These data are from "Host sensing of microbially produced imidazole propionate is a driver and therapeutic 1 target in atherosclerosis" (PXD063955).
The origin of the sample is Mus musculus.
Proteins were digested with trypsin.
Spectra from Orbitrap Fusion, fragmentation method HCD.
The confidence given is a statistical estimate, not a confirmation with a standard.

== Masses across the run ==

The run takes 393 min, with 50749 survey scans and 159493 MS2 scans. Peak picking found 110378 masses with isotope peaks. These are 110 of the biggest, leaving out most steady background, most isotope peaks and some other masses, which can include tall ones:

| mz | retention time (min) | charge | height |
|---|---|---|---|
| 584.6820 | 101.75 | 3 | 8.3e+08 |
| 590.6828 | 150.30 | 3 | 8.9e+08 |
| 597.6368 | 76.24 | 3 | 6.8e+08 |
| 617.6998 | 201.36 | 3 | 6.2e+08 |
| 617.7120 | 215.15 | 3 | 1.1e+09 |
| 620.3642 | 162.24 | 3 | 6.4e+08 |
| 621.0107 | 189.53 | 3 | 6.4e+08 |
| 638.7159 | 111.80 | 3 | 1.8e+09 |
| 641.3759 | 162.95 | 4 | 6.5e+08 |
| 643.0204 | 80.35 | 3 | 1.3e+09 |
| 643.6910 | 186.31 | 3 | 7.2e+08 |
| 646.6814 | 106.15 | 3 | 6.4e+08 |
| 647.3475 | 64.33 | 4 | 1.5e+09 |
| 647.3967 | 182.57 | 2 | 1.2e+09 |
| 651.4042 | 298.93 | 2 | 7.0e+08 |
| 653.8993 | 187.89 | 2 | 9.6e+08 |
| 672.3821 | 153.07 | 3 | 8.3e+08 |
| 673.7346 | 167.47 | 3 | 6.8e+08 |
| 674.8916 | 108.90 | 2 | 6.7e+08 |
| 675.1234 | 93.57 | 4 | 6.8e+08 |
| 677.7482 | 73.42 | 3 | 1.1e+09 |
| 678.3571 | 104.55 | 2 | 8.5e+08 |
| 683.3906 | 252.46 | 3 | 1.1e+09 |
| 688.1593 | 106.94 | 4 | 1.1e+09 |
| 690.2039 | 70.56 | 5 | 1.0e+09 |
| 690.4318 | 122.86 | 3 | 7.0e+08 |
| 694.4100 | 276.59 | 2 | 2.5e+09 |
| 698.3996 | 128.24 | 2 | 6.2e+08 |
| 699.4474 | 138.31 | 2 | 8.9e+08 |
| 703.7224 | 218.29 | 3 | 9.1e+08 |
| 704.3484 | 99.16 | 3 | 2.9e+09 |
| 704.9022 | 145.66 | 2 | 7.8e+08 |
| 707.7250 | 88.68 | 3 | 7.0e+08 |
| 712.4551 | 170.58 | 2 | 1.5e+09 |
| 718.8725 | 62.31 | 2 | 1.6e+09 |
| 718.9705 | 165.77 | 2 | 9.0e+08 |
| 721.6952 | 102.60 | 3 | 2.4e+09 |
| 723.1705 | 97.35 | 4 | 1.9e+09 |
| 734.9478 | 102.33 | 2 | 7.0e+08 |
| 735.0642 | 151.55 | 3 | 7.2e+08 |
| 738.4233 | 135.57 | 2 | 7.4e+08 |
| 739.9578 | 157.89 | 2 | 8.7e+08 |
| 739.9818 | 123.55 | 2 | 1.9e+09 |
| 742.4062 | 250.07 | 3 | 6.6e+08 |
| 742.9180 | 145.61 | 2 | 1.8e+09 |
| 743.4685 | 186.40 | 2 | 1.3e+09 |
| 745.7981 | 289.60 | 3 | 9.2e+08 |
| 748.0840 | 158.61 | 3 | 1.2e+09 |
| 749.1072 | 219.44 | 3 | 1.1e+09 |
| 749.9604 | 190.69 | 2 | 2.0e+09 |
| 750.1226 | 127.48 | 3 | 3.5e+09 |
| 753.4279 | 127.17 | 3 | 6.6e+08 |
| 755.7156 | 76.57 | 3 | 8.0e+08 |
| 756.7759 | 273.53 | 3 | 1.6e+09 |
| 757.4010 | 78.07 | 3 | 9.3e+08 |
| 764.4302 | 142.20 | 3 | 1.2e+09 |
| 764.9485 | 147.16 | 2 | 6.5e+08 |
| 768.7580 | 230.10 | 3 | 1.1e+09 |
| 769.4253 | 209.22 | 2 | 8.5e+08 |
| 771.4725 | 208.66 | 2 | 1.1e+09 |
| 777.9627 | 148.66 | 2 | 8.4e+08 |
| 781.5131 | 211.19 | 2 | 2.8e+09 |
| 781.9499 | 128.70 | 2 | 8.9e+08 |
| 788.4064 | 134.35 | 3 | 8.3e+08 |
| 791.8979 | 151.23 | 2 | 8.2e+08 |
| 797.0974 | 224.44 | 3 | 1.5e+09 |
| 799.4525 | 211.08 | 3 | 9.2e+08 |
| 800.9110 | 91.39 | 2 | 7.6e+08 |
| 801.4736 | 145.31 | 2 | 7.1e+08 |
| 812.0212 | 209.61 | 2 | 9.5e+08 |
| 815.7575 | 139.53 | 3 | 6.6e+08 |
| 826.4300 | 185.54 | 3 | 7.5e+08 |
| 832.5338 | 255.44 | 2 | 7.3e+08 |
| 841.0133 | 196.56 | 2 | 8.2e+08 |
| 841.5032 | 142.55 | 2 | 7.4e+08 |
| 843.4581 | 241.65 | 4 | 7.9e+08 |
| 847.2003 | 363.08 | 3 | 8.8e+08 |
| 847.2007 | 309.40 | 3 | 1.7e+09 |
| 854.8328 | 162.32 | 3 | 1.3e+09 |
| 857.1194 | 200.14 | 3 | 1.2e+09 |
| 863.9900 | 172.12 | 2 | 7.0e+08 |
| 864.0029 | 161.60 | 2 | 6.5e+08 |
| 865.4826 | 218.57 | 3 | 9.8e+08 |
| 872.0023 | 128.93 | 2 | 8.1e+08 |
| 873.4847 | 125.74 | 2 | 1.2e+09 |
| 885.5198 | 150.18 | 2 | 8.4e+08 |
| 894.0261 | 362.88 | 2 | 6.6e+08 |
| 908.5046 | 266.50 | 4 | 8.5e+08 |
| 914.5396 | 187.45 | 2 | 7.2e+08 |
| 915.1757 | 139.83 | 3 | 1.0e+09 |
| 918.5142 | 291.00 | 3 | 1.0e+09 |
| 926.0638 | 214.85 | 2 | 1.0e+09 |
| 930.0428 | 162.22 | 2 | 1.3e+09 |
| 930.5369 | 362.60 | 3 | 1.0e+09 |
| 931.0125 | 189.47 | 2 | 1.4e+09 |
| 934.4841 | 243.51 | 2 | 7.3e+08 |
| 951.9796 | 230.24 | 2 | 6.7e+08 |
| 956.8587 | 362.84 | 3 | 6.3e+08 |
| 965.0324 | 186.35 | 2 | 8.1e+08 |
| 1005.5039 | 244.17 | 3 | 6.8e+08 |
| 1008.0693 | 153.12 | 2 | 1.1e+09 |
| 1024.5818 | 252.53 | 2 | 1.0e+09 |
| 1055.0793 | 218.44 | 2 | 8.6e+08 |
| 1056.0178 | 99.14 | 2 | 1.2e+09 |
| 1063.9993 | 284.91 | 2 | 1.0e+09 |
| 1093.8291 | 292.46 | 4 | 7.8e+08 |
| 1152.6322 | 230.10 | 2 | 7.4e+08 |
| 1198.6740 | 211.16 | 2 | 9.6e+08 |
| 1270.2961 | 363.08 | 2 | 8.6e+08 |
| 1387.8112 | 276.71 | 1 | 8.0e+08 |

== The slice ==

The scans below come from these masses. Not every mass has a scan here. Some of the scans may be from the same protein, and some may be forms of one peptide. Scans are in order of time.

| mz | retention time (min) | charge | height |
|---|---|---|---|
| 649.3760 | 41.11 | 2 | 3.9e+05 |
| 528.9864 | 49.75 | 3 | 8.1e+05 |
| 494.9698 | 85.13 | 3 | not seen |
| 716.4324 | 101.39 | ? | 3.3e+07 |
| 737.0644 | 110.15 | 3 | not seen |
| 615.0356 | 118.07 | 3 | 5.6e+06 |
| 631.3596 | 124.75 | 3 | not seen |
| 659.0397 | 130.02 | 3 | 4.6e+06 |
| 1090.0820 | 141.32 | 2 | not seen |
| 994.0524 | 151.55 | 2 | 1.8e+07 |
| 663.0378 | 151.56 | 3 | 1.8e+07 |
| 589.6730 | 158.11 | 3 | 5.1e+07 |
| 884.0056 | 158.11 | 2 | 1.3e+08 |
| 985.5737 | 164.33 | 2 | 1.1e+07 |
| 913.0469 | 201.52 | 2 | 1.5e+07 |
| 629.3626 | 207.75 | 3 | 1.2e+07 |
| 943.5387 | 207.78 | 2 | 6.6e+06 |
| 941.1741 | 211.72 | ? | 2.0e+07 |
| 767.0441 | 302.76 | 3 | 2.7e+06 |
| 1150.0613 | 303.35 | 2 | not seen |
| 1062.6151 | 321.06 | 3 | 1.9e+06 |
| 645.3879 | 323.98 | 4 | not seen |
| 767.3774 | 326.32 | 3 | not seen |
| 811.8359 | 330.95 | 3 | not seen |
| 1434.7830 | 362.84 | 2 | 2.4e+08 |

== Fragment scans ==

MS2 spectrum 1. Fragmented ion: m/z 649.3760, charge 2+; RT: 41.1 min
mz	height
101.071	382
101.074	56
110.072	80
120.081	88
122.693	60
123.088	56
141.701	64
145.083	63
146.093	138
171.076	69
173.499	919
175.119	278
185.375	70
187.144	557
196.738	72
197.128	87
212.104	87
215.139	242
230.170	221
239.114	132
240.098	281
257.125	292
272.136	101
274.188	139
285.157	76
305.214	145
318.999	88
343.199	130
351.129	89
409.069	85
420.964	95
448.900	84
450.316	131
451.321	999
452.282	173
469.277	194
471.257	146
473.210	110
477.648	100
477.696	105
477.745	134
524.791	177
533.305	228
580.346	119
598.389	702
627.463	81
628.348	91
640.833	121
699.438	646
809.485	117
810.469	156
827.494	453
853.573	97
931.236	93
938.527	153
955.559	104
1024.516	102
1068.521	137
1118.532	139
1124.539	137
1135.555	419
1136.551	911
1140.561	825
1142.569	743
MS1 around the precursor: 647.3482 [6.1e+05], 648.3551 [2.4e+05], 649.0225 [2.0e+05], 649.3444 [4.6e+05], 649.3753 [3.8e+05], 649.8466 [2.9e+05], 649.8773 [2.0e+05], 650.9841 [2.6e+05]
What each peak is:
451.321 y(1)+ +K[+304.2071]
598.389 y(2)+ +F
699.438 y(3)+ +T
827.494 y(4)+ +Q
955.559 y(5)+ +Q
215.139 b(2)+ +TL
343.199 b(3)+ +Q
471.257 b(4)+ +Q
809.485 y(4)-H2O+
810.469 y(4)-NH3+
938.527 y(5)-NH3+
469.277 y(5)-H2O++
533.305 y(6)-H2O++
197.128 b(2)-H2O+
187.144 a(2)+
101.071 imm. Q
120.081 imm. F
305.214 intact tag
Sequences that fit:
1. TLQQQTFK[+304.2071] (0.99)

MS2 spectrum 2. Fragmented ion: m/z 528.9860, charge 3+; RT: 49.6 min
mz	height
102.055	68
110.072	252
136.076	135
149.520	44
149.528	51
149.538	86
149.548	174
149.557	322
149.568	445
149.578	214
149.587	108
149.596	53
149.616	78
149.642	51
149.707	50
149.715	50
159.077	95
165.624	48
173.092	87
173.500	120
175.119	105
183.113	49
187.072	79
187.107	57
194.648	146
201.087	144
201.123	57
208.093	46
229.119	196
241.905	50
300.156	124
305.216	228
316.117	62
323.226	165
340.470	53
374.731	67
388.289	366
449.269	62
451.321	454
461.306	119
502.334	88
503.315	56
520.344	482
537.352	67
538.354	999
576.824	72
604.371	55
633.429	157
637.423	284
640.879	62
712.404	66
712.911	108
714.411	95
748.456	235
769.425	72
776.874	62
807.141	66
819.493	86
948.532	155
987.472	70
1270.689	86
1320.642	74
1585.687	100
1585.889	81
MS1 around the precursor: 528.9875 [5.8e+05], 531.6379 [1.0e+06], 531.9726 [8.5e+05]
What each peak is:
451.321 y(1)+ +K[+304.2071]
538.354 y(2)+ +S
637.423 y(3)+ +V
520.344 b(2)+ +SK[+304.2071]
633.429 b(3)+ +L
748.456 b(4)+ +D
374.731 b(4)++
819.493 b(5)+ +A
948.532 b(6)+ +E
502.334 b(2)-H2O+
503.315 b(2)-NH3+
300.156 int. LDA
316.117 int. DAE
102.055 imm. E
305.216 intact tag
Sequences that fit:
1. SK[+304.2071]LDAEVSK[+304.2071] (0.99)

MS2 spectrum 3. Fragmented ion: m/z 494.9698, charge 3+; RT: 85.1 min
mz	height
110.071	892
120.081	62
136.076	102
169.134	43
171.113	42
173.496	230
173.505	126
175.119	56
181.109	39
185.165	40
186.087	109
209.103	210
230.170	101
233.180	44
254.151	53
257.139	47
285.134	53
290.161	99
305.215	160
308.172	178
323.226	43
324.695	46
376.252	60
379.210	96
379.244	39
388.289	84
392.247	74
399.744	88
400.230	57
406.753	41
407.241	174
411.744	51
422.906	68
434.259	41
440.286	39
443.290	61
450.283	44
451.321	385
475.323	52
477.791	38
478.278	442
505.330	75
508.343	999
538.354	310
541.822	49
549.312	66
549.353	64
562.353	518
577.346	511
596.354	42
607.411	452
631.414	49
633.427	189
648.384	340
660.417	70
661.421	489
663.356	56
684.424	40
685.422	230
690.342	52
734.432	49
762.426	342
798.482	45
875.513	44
What each peak is:
451.321 y(1)+ +K[+304.2071]
538.354 y(2)+ +S
685.422 y(3)+ +F
411.744 y(4)++ +H
392.247 b(1)+ +[+304.2071]-S
505.330 b(2)+ +L
562.353 b(3)+ +G
661.421 b(4)+ +V
798.482 b(5)+ +H
399.744 b(5)++
633.427 a(4)+
407.241 int. LGVH
110.071 imm. H
120.081 imm. F
305.215 intact tag
Sequences that fit:
1. [+304.2071]-SLGVHFSK[+304.2071] (0.99)

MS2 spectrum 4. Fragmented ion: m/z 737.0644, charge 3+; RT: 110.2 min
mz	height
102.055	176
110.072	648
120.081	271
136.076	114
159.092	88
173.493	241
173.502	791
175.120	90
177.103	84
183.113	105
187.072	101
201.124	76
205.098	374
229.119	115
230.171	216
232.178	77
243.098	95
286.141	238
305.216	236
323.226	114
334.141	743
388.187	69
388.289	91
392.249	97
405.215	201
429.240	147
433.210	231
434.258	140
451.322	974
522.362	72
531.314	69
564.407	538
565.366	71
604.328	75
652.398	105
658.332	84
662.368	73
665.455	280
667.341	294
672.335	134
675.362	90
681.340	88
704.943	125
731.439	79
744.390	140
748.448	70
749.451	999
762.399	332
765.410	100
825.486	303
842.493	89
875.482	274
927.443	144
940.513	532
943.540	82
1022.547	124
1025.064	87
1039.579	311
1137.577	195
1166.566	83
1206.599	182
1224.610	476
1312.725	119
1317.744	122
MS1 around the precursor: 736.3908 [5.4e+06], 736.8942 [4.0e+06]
What each peak is:
451.322 y(1)+ +K[+304.2071]
565.366 y(2)+ +N
652.398 y(3)+ +S
749.451 y(4)+ +P
392.249 b(1)+ +[+304.2071]-S
604.328 b(3)+ +PD
675.362 b(4)+ +A
762.399 b(5)+ +S
875.482 b(6)+ +I
1022.547 b(7)+ +F
1137.577 b(8)+ +D
1224.610 b(9)+ +S
681.340 b(10)++ +H
731.439 y(4)-H2O+
744.390 b(5)-H2O+
1206.599 b(9)-H2O+
672.335 b(10)-H2O++
110.072 imm. H
120.081 imm. F
305.216 intact tag
Sequences that fit:
1. [+304.2071]-SPDASIFDSHVPSNK[+304.2071] (0.99)

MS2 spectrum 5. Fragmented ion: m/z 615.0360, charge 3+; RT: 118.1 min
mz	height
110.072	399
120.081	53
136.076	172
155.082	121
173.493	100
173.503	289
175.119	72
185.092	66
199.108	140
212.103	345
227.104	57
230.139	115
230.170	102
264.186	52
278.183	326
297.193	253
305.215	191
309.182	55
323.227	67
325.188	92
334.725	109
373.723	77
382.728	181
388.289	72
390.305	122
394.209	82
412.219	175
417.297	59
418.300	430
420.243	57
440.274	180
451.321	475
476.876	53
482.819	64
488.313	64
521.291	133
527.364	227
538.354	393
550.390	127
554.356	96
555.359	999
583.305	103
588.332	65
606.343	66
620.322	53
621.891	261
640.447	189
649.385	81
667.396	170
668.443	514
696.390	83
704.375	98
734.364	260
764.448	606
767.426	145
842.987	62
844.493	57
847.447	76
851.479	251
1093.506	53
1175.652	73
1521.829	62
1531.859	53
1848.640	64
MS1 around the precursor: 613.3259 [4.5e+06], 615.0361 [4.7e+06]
What each peak is:
451.321 y(1)+ +K[+304.2071]
538.354 y(2)+ +S
667.396 y(3)+ +E
764.448 y(4)+ +P
382.728 y(4)++
851.479 y(5)+ +S
1175.652 y(9)+
588.332 y(9)++
418.300 b(1)+ +[+304.2071]-I
555.359 b(2)+ +H
278.183 b(2)++
668.443 b(3)+ +I
334.725 b(3)++
440.274 b(6)++ +PGG
649.385 y(3)-H2O+
373.723 y(4)-H2O++
390.305 a(1)+
527.364 a(2)+
640.447 a(3)+
155.082 int. PG
185.092 int. SP
199.108 int. PE-CO
212.103 int. PGG
227.104 int. PE
325.188 int. IPGG
412.219 int. PGGLS
110.072 imm. H
305.215 intact tag
Sequences that fit:
1. [+304.2071]-IHIPGGLSPESK[+304.2071] (0.99)

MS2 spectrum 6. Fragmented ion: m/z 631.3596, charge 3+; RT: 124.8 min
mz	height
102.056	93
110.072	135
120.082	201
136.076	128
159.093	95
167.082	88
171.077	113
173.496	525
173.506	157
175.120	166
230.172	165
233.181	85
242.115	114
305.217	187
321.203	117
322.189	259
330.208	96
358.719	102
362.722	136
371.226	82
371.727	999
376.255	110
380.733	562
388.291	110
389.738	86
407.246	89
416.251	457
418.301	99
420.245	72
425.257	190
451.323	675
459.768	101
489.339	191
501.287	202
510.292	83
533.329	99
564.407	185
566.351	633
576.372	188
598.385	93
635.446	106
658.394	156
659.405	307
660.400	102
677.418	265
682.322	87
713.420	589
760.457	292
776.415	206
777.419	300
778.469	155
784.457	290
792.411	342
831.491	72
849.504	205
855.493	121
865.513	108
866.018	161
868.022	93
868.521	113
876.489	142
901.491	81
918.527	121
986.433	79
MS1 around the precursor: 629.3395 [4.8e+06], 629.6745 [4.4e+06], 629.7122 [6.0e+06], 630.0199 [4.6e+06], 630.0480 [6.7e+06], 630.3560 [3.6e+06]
What each peak is:
451.323 y(1)+ +K[+304.2071]
566.351 y(2)+ +D
713.420 y(3)+ +F
784.457 y(4)+ +A
855.493 y(5)+ +A
376.255 b(1)+ +[+304.2071]-A
489.339 b(2)+ +L
576.372 b(3)+ +S
677.418 b(4)+ +T
778.469 b(5)+ +T
849.504 b(6)+ +A
659.405 b(4)-H2O+
760.457 b(5)-H2O+
831.491 b(6)-H2O+
918.527 b(7)-H2O+
120.082 imm. F
305.217 intact tag
Sequences that fit:
1. [+304.2071]-ALSTTASTAAFDK[+304.2071] (0.99)

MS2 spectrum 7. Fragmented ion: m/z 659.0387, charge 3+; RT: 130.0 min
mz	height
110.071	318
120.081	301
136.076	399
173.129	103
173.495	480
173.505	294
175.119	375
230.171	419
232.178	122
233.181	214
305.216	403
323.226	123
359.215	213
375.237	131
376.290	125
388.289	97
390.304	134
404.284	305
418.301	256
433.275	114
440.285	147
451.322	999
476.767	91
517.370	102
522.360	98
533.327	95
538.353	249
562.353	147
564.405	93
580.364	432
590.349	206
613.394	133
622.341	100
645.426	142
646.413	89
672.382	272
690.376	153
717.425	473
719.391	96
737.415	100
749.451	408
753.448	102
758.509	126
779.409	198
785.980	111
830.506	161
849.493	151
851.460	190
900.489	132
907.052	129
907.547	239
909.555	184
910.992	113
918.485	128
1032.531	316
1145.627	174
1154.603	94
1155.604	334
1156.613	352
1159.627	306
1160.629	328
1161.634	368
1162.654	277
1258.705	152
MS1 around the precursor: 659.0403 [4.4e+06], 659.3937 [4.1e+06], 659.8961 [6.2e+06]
What each peak is:
451.322 y(1)+ +K[+304.2071]
580.364 y(2)+ +E
717.425 y(3)+ +H
359.215 y(3)++
830.506 y(4)+ +L
433.275 b(1)+ +[+304.2071]-Q
690.376 b(3)+ +QE
918.485 b(5)+ +LD
1032.531 b(6)+ +N
1258.705 b(8)+ +LL
562.353 y(2)-H2O+
110.071 imm. H
305.216 intact tag
Sequences that fit:
1. [+304.2071]-QQELDNLLHEK[+304.2071] (0.99)

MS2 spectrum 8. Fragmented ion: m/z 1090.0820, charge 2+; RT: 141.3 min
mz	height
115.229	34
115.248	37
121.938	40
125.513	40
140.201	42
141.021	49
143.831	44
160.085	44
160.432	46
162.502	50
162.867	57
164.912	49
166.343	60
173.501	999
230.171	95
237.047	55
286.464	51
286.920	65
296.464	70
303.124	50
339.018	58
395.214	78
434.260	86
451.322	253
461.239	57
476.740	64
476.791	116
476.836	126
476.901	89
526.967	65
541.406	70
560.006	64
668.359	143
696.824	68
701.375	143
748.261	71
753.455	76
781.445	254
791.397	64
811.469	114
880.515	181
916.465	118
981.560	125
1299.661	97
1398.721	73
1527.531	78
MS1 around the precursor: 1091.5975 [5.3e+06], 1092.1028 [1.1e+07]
What each peak is:
451.322 y(1)+ +K[+304.2071]
811.469 y(4)+ +C[+57.0215]TV
1299.661 y(9)+
1398.721 y(10)+ +V
434.260 b(1)+ +[+304.2071]-E
668.359 b(3)+ +SF
781.445 b(4)+ +L
880.515 b(5)+ +V
981.560 b(6)+ +T
Sequences that fit:
1. [+304.2071]-ESFLVTGSQDC[+57.0215]TVK[+304.2071] (0.99)

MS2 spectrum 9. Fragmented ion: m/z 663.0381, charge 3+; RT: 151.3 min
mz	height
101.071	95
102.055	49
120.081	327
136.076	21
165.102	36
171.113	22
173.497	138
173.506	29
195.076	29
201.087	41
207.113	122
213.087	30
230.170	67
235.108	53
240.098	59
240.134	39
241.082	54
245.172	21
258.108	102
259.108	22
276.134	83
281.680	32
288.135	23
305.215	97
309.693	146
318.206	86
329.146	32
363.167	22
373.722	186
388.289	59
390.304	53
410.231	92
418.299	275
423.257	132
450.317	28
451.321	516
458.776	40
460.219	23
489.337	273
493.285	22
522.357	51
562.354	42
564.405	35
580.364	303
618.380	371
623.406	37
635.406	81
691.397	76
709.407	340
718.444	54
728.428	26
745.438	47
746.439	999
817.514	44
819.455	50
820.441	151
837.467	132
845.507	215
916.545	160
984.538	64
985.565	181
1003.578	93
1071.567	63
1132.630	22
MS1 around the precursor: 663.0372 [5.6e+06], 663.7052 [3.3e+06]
What each peak is:
451.321 y(1)+ +K[+304.2071]
580.364 y(2)+ +E
709.407 y(3)+ +E
837.467 y(4)+ +Q
984.538 y(5)+ +F
1071.567 y(6)+ +S
418.299 b(1)+ +[+304.2071]-I
489.337 b(2)+ +A
618.380 b(3)+ +E
746.439 b(4)+ +Q
845.507 b(5)+ +V
916.545 b(6)+ +A
1003.578 b(7)+ +S
562.354 y(2)-H2O+
281.680 y(2)-H2O++
691.397 y(3)-H2O+
819.455 y(4)-H2O+
820.441 y(4)-NH3+
410.231 y(4)-H2O++
728.428 b(4)-H2O+
985.565 b(7)-H2O+
1132.630 b(8)-H2O+
390.304 a(1)+
718.444 a(4)+
817.514 a(5)+
171.113 int. VA
201.087 int. AE
207.113 int. SF-CO
235.108 int. SF
240.098 int. EQ-H2O
258.108 int. EQ
276.134 int. FQ
329.146 int. AEQ
363.167 int. SFQ
101.071 imm. Q
102.055 imm. E
120.081 imm. F
305.215 intact tag
Sequences that fit:
1. [+304.2071]-IAEQVASFQEEK[+304.2071] (0.99)

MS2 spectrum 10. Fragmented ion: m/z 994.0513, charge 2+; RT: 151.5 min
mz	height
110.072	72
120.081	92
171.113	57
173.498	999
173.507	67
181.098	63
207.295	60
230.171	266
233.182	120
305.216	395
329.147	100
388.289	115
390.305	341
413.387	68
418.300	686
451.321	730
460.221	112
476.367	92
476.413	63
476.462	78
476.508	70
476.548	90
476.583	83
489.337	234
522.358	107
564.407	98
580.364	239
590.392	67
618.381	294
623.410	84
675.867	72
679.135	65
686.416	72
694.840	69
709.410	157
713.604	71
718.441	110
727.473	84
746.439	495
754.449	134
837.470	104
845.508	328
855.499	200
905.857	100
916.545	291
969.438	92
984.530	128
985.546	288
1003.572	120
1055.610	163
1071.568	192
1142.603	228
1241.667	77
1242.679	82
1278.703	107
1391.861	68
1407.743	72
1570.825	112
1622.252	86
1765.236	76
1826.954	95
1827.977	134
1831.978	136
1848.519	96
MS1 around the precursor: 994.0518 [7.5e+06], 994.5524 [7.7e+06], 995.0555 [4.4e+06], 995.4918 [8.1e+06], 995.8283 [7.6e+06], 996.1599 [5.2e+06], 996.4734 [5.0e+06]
The same neutral mass as scan 9, at another charge and at about the same time. The peaks in common include that scan's b(6)+, b(7)+, y(1)+, y(2)+, y(3)+, y(4)+, y(5)+ and y(6)+.
What each peak is:
451.321 y(1)+ +K[+304.2071]
580.364 y(2)+ +E
709.410 y(3)+ +E
837.470 y(4)+ +Q
984.530 y(5)+ +F
1071.568 y(6)+ +S
1142.603 y(7)+ +A
1241.667 y(8)+ +V
418.300 b(1)+ +[+304.2071]-I
489.337 b(2)+ +A
618.381 b(3)+ +E
746.439 b(4)+ +Q
845.508 b(5)+ +V
916.545 b(6)+ +A
1003.572 b(7)+ +S
1278.703 b(9)+ +FQ
1407.743 b(10)+ +E
390.305 a(1)+
590.392 a(3)+
718.441 a(4)+
985.546 parent-NH3++
171.113 int. VA
329.147 int. AEQ
120.081 imm. F
305.216 intact tag
1242.679 y(8)+ isotope
Sequences that fit:
1. [+304.2071]-IAEQVASFQEEK[+304.2071] (0.99)

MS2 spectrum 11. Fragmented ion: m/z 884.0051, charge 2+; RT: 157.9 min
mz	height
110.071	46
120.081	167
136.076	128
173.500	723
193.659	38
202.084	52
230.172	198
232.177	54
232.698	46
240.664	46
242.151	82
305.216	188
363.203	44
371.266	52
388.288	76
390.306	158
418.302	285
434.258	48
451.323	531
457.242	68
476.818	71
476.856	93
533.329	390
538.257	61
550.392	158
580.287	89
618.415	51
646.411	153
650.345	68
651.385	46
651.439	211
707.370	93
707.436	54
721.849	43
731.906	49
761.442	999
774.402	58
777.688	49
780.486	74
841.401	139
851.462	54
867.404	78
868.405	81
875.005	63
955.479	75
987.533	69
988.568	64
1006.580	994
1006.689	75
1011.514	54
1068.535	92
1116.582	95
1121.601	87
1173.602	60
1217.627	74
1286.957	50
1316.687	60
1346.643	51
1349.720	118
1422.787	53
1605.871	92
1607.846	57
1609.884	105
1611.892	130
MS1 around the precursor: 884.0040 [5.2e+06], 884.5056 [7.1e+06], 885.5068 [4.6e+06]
What each peak is:
451.323 y(1)+ +K[+304.2071]
550.392 y(2)+ +V
651.439 y(3)+ +T
780.486 y(4)+ +E
1006.580 y(6)+ +PE
1121.601 y(7)+ +D
1349.720 y(9)+ +DI
418.302 b(1)+ +[+304.2071]-I
533.329 b(2)+ +D
646.411 b(3)+ +I
761.442 b(4)+ +D
987.533 b(6)+ +PE
1116.582 b(7)+ +E
1217.627 b(8)+ +T
1316.687 b(9)+ +V
988.568 y(6)-H2O+
390.306 a(1)+
618.415 a(3)+
875.005 parent-H2O++
305.216 intact tag
Sequences that fit:
1. [+304.2071]-IDIDPEETVK[+304.2071] (0.99)

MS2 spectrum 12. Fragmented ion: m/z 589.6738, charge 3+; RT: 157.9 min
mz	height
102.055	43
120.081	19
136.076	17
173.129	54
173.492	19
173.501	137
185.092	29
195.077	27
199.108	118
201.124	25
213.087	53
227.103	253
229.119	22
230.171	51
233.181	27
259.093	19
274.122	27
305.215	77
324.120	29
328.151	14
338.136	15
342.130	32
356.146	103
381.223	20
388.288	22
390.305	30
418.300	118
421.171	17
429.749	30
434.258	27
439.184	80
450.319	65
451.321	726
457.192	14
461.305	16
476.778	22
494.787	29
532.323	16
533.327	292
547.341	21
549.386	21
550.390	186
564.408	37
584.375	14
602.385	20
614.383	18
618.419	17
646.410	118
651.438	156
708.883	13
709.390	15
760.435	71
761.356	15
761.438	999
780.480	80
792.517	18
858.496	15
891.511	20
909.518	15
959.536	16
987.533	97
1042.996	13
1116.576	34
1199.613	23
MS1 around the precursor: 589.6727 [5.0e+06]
Same neutral mass as scan 11, at another charge and at about the same time. Shared peaks include that scan's b(3)+, b(4)+, b(6)+, b(7)+, y(1)+, y(2)+, y(3)+ and y(4)+.
What each peak is:
451.321 y(1)+ +K[+304.2071]
550.390 y(2)+ +V
651.438 y(3)+ +T
780.480 y(4)+ +E
909.518 y(5)+ +E
418.300 b(1)+ +[+304.2071]-I
533.327 b(2)+ +D
646.410 b(3)+ +I
761.438 b(4)+ +D
858.496 b(5)+ +P
987.533 b(6)+ +E
1116.576 b(7)+ +E
891.511 y(5)-H2O+
494.787 y(6)-H2O++
1199.613 b(8)-H2O+
390.305 a(1)+
618.419 a(3)+
959.536 a(6)+
173.129 int. TV-CO
185.092 int. DP-CO
199.108 int. PE-CO
201.124 int. TV
213.087 int. DP
227.103 int. PE
229.119 int. DI
259.093 int. EE
324.120 int. DPE-H2O
338.136 int. PEE-H2O
342.130 int. DPE
356.146 int. PEE
457.192 int. PEET
102.055 imm. E
305.215 intact tag
Sequences that fit:
1. [+304.2071]-IDIDPEETVK[+304.2071] (0.99)

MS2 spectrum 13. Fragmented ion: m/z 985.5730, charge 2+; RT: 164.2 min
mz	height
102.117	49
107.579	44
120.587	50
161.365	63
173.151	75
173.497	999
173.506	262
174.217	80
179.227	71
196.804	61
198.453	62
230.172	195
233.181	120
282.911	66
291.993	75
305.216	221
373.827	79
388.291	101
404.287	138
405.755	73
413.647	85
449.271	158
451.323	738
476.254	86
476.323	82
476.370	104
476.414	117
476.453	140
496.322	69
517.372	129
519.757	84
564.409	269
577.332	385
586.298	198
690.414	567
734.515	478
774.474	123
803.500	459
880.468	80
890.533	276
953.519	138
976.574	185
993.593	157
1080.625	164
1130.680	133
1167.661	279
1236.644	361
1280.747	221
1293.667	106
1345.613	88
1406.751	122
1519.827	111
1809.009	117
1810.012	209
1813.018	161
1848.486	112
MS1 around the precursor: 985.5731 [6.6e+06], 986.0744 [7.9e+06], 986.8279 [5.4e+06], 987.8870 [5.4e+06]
What each peak is:
451.323 y(1)+ +K[+304.2071]
564.409 y(2)+ +L
734.515 y(4)+ +GL
993.593 y(7)+ +GSD
1080.625 y(8)+ +S
1167.661 y(9)+ +S
1280.747 y(10)+ +L
449.271 b(2)+ +[+304.2071]-GS
577.332 b(3)+ +Q
690.414 b(4)+ +L
803.500 b(5)+ +L
890.533 b(6)+ +S
1236.644 b(10)+
1293.667 b(11)+ +G
1406.751 b(12)+ +L
1519.827 b(13)+ +L
976.574 parent-H2O++
305.216 intact tag
Sequences that fit:
1. [+304.2071]-GSQLLSSGSDGLLK[+304.2071] (0.99)

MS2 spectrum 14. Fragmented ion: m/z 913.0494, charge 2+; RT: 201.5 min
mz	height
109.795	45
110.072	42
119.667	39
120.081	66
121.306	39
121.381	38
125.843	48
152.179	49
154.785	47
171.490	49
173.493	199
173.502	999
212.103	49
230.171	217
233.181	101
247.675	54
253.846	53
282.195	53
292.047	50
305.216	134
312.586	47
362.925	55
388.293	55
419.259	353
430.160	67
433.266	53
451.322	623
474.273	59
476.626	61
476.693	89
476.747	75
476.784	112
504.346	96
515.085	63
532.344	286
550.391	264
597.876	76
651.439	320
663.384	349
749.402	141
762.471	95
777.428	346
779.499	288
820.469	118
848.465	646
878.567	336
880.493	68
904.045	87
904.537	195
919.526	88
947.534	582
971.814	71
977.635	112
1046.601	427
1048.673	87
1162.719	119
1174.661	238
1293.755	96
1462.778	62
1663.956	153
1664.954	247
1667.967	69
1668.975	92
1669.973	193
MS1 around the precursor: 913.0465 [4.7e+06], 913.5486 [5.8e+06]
What each peak is:
451.322 y(1)+ +K[+304.2071]
550.391 y(2)+ +V
651.439 y(3)+ +T
779.499 y(4)+ +Q
878.567 y(5)+ +V
977.635 y(6)+ +V
1048.673 y(7)+ +A
1162.719 y(8)+ +N
1293.755 y(9)+ +M
419.259 b(1)+ +[+304.2071]-N
532.344 b(2)+ +L
663.384 b(3)+ +M
777.428 b(4)+ +N
848.465 b(5)+ +A
947.534 b(6)+ +V
1046.601 b(7)+ +V
1174.661 b(8)+ +Q
762.471 y(4)-NH3+
504.346 a(2)+
820.469 a(5)+
904.045 parent-H2O++
904.537 parent-NH3++
305.216 intact tag
Sequences that fit:
1. [+304.2071]-NLMNAVVQTVK[+304.2071] (0.99)

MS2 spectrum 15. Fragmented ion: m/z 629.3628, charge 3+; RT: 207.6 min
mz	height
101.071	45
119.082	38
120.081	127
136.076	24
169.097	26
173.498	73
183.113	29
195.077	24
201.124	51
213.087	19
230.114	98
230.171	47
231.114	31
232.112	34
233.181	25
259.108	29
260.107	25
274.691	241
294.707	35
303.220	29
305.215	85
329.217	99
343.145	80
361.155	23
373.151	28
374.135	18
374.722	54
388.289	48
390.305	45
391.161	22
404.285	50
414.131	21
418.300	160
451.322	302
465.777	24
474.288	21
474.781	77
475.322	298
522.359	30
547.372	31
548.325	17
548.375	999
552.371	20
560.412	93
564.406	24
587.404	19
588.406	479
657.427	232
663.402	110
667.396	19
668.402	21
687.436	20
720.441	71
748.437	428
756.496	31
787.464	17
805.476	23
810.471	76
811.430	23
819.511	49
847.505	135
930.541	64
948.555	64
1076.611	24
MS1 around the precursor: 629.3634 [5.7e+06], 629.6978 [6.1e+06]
What each peak is:
451.322 y(1)+ +K[+304.2071]
548.375 y(2)+ +P
274.691 y(2)++
663.402 y(3)+ +D
810.471 y(4)+ +F
418.300 b(1)+ +[+304.2071]-L
475.322 b(2)+ +G
588.406 b(3)+ +I
748.437 b(4)+ +C[+57.0215]
847.505 b(5)+ +V
948.555 b(6)+ +T
1076.611 b(7)+ +Q
930.541 b(6)-H2O+
390.305 a(1)+
560.412 a(3)+
720.441 a(4)+
819.511 a(5)+
183.113 int. VT-H2O
201.124 int. VT
213.087 int. DP
230.114 int. TQ
232.112 int. C[+57.0215]V-CO
260.107 int. C[+57.0215]V
343.145 int. C[+57.0215]VT-H2O
361.155 int. C[+57.0215]VT
391.161 int. QFD
101.071 imm. Q
120.081 imm. F
305.215 intact tag
Sequences that fit:
1. [+304.2071]-LGIC[+57.0215]VTQFDPK[+304.2071] (0.99)

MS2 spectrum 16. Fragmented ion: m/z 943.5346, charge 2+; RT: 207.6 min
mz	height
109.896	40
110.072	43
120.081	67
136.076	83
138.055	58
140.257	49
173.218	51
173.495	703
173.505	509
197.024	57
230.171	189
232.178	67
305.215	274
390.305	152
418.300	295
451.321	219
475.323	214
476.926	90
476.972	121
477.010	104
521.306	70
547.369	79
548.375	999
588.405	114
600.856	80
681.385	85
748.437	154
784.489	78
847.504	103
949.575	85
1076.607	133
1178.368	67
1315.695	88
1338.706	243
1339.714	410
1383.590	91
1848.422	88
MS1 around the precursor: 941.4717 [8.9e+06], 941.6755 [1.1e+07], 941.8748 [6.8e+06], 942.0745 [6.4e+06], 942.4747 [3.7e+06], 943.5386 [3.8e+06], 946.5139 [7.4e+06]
The same neutral mass as scan 15, at another charge and at about the same time. The peaks in common include scan 15's b(1)+, b(2)+, b(3)+, b(4)+, b(5)+, b(7)+, y(1)+ and y(2)+.
What each peak is:
451.321 y(1)+ +K[+304.2071]
548.375 y(2)+ +P
418.300 b(1)+ +[+304.2071]-L
475.323 b(2)+ +G
588.405 b(3)+ +I
748.437 b(4)+ +C[+57.0215]
847.504 b(5)+ +V
1076.607 b(7)+ +TQ
1338.706 b(9)+ +FD
390.305 a(1)+
120.081 imm. F
305.215 intact tag
Sequences that fit:
1. [+304.2071]-LGIC[+57.0215]VTQFDPK[+304.2071] (0.99)

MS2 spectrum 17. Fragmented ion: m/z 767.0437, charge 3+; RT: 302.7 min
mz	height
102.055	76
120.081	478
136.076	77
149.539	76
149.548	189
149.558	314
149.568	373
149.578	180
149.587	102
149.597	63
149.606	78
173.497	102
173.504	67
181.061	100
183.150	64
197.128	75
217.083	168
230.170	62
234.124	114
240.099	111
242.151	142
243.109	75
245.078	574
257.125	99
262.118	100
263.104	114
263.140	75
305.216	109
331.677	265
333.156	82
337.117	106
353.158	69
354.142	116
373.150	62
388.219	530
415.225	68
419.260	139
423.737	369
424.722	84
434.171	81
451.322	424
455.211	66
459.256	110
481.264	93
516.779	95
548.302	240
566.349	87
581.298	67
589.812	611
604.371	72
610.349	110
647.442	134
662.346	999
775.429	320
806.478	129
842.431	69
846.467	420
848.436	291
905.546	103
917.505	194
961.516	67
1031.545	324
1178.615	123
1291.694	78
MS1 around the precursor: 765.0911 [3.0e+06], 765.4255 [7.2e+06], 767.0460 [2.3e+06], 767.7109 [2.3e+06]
What each peak is:
419.260 b(1)+ +[+304.2071]-N
548.302 b(2)+ +E
662.346 b(3)+ +N
775.429 b(4)+ +L
846.467 b(5)+ +A
917.505 b(6)+ +A
1031.545 b(7)+ +N
1178.615 b(8)+ +F
1291.694 b(9)+ +L
245.078 y(2)-H2O+
257.125 int. AAN
333.156 int. ANF
102.055 imm. E
120.081 imm. F
305.216 intact tag
Sequences that fit:
1. [+304.2071]-NENLAANFLLQQNFDED (0.99)

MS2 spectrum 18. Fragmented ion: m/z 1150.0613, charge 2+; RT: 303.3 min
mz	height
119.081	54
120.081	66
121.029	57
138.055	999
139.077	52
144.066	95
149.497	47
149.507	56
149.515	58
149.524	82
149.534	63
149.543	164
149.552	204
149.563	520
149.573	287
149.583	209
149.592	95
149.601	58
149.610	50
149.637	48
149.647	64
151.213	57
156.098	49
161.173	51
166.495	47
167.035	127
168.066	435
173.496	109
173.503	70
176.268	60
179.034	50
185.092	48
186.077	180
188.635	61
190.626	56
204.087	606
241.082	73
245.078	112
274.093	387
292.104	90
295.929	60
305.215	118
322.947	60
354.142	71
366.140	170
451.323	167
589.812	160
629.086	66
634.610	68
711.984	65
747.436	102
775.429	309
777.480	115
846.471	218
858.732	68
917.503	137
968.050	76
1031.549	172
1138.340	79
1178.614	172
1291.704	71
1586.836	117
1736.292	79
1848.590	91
Same neutral mass as scan 17, at another charge. Recurring here: scan 17's b(4)+, b(5)+, b(6)+, b(7)+, b(8)+ and b(9)+.
What each peak is:
775.429 b(4)+
846.471 b(5)+ +A
917.503 b(6)+ +A
1031.549 b(7)+ +N
1178.614 b(8)+ +F
1291.704 b(9)+ +L
245.078 y(2)-H2O+
747.436 a(4)+
120.081 imm. F
305.215 intact tag
Sequences that fit:
1. [+304.2071]-NENLAANFLLQQNFDED (0.90)

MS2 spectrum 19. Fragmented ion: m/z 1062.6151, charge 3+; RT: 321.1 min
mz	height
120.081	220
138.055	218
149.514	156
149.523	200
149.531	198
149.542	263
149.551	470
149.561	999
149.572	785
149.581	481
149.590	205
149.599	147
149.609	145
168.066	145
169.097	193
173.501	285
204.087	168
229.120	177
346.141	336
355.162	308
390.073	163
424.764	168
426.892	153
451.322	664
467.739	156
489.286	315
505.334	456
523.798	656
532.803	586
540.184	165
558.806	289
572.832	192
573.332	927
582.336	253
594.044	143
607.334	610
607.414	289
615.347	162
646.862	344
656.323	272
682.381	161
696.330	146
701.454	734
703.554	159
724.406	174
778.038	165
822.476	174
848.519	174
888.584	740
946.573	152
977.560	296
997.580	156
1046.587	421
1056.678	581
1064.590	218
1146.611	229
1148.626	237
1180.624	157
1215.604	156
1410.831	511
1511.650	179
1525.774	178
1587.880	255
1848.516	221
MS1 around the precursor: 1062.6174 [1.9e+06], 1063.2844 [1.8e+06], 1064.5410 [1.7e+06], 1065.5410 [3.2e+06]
What each peak is:
451.322 y(1)+ +K[+304.2071]
607.414 y(3)+ +GV
888.584 y(6)+ +PAL
1056.678 y(8)+ +PA
1410.831 y(11)+ +PEQ
505.334 b(2)+ +[+304.2071]-TV
701.454 b(4)+ +PV
848.519 b(5)+ +F
977.560 b(6)+ +E
1064.590 b(7)+ +S
1046.587 b(7)-H2O+
355.162 int. PEQ
120.081 imm. F
Sequences that fit:
1. [+304.2071]-TVPVFESVEASVLLPEQPAPALGVK[+304.2071] (0.90)

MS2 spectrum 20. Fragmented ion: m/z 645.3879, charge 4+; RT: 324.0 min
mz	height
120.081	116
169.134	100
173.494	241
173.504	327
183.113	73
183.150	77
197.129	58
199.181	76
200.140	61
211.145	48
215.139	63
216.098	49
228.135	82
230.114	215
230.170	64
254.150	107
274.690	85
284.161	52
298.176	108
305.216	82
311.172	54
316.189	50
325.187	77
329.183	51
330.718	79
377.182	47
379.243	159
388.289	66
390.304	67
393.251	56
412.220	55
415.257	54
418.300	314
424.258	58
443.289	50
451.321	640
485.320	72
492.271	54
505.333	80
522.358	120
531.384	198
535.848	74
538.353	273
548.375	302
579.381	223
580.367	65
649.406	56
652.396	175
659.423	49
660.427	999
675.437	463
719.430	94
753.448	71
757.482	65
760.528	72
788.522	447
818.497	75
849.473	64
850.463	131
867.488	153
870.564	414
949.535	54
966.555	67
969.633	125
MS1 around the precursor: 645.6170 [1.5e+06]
What each peak is:
451.321 y(1)+ +K[+304.2071]
538.353 y(2)+ +S
652.396 y(3)+ +N
753.448 y(4)+ +T
867.488 y(5)+ +N
966.555 y(6)+ +V
418.300 b(1)+ +[+304.2071]-L
531.384 b(2)+ +L
660.427 b(3)+ +E
757.482 b(4)+ +P
870.564 b(5)+ +L
969.633 b(6)+ +V
849.473 y(5)-H2O+
850.463 y(5)-NH3+
949.535 y(6)-NH3+
390.304 a(1)+
183.150 int. PL-CO
197.129 int. TL-H2O
200.140 int. QV-CO
211.145 int. PL
215.139 int. TL
216.098 int. NT
228.135 int. QV
230.114 int. TQ
298.176 int. TTL-H2O
311.172 int. VTQ-H2O
316.189 int. TTL
329.183 int. VTQ
415.257 int. VTTL
305.216 intact tag
Sequences that fit:
1. [+304.2071]-LLEPLVTQVTTLVNTNSK[+304.2071] (0.95)

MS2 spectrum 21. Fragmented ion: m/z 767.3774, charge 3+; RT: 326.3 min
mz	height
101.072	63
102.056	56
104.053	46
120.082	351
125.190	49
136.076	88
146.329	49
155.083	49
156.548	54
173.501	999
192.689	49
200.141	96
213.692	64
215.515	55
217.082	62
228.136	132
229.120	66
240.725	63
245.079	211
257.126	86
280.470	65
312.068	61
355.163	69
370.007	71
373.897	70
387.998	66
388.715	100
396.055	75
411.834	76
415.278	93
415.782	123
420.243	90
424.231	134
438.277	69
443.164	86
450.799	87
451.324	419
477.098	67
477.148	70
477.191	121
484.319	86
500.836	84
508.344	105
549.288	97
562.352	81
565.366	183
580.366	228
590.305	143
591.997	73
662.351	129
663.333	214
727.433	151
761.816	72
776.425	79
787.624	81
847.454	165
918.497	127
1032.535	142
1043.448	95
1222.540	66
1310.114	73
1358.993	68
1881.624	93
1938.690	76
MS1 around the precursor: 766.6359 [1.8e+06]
Compared with scan 17, this peptide measures about 1.00 Da heavier. Moved by the same mass: scan 17's b(3)+ to 663.333, b(4)+ to 776.425, b(5)+ to 847.454, b(6)+ to 918.497, b(7)+ to 1032.535.
What each peak is:
420.243 b(1)+ +[+304.2071]-N[+0.9840]
549.288 b(2)+ +E
663.333 b(3)+ +N
776.425 b(4)+ +L
847.454 b(5)+ +A
918.497 b(6)+ +A
1032.535 b(7)+ +N
245.079 y(2)-H2O+
101.072 imm. Q
102.056 imm. E
120.082 imm. F
Sequences that fit:
1. [+304.2071]-N[+0.9840]ENLAANFLLQQNFDED (0.75)

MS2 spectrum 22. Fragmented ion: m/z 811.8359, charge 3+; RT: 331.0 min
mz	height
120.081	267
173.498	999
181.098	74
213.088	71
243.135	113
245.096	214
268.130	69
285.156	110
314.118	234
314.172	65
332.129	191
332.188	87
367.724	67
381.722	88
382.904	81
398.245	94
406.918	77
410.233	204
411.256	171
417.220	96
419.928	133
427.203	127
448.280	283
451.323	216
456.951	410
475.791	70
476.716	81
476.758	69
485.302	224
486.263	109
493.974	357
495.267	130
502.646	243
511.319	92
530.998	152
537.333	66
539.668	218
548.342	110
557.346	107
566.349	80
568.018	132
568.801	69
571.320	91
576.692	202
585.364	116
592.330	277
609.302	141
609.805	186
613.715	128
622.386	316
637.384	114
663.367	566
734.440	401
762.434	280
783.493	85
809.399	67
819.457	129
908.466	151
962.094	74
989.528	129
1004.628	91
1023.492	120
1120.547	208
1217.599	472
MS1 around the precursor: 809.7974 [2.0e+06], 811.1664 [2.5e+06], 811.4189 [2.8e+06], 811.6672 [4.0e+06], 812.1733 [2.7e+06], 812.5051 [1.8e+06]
What each peak is: -
Sequences that fit: no confident match

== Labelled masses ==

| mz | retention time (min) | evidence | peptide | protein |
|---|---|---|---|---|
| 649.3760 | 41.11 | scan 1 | TLQQQTFK[+304.2071] | Rad23b (or a close relative) |
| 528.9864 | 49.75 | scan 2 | SK[+304.2071]LDAEVSK[+304.2071] | Ctnna1 |
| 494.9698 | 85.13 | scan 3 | [+304.2071]-SLGVHFSK[+304.2071] | Acap2 (or a close relative) |
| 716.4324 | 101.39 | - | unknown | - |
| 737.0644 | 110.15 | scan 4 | [+304.2071]-SPDASIFDSHVPSNK[+304.2071] | Zc3h14 |
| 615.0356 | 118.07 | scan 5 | [+304.2071]-IHIPGGLSPESK[+304.2071] | Eefsec |
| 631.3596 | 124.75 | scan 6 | [+304.2071]-ALSTTASTAAFDK[+304.2071] | Eefsec |
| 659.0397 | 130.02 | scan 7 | [+304.2071]-QQELDNLLHEK[+304.2071] | Tbl3 |
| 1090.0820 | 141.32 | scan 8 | [+304.2071]-ESFLVTGSQDC[+57.0215]TVK[+304.2071] | Tbl3 |
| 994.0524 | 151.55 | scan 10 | [+304.2071]-IAEQVASFQEEK[+304.2071] | Ctnna1 |
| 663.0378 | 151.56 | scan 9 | [+304.2071]-IAEQVASFQEEK[+304.2071] | Ctnna1 |
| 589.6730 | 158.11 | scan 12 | [+304.2071]-IDIDPEETVK[+304.2071] | Rad23b |
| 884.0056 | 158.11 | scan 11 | [+304.2071]-IDIDPEETVK[+304.2071] | Rad23b |
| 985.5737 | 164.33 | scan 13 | [+304.2071]-GSQLLSSGSDGLLK[+304.2071] | Tbl3 |
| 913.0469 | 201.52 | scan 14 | [+304.2071]-NLMNAVVQTVK[+304.2071] | Ctnna1 (or a close relative) |
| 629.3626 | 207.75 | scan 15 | [+304.2071]-LGIC[+57.0215]VTQFDPK[+304.2071] | Eefsec |
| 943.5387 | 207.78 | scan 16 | [+304.2071]-LGIC[+57.0215]VTQFDPK[+304.2071] | Eefsec |
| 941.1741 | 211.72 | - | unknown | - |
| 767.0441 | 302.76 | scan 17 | [+304.2071]-NENLAANFLLQQNFDED | Rad23b |
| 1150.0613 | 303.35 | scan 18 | [+304.2071]-NENLAANFLLQQNFDED | Rad23b |
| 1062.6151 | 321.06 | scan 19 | [+304.2071]-TVPVFESVEASVLLPEQPAPALGVK[+304.2071] | Tbl3 |
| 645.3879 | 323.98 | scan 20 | [+304.2071]-LLEPLVTQVTTLVNTNSK[+304.2071] | Ctnna1 |
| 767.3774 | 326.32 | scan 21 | [+304.2071]-N[+0.9840]ENLAANFLLQQNFDED (uncertain) | Rad23b, if the peptide is right |
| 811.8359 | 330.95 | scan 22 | unknown | - |
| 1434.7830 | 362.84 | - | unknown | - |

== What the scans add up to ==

- Scans 1, 11, 12, 17 and 18: 3 peptides of UV excision repair protein RAD23 homolog B (Rad23b, P54728). These scans cover residues 7-24 and 400-416 of its 416 residues. 1 of the peptides could also come from a close relative. Scan 21 may belong here too.
- Scans 2, 9, 10, 14 and 20: 4 peptides of Catenin alpha-1 (Ctnna1, P26231). These scans cover residues 28-45, 684-704 and 824-834 of its 906 residues. 1 of the peptides could also come from a close relative.
- Scans 5, 6, 15 and 16: 3 peptides of Selenocysteine-specific elongation factor (Eefsec, Q9JHW4). These scans cover residues 26-38, 272-282 and 517-528 of its 583 residues.
- Scans 7, 8, 13 and 19: 4 peptides of Transducin beta-like protein 3 (Tbl3, Q8C4J7). These scans cover residues 232-256, 434-447, 575-588 and 654-664 of its 801 residues.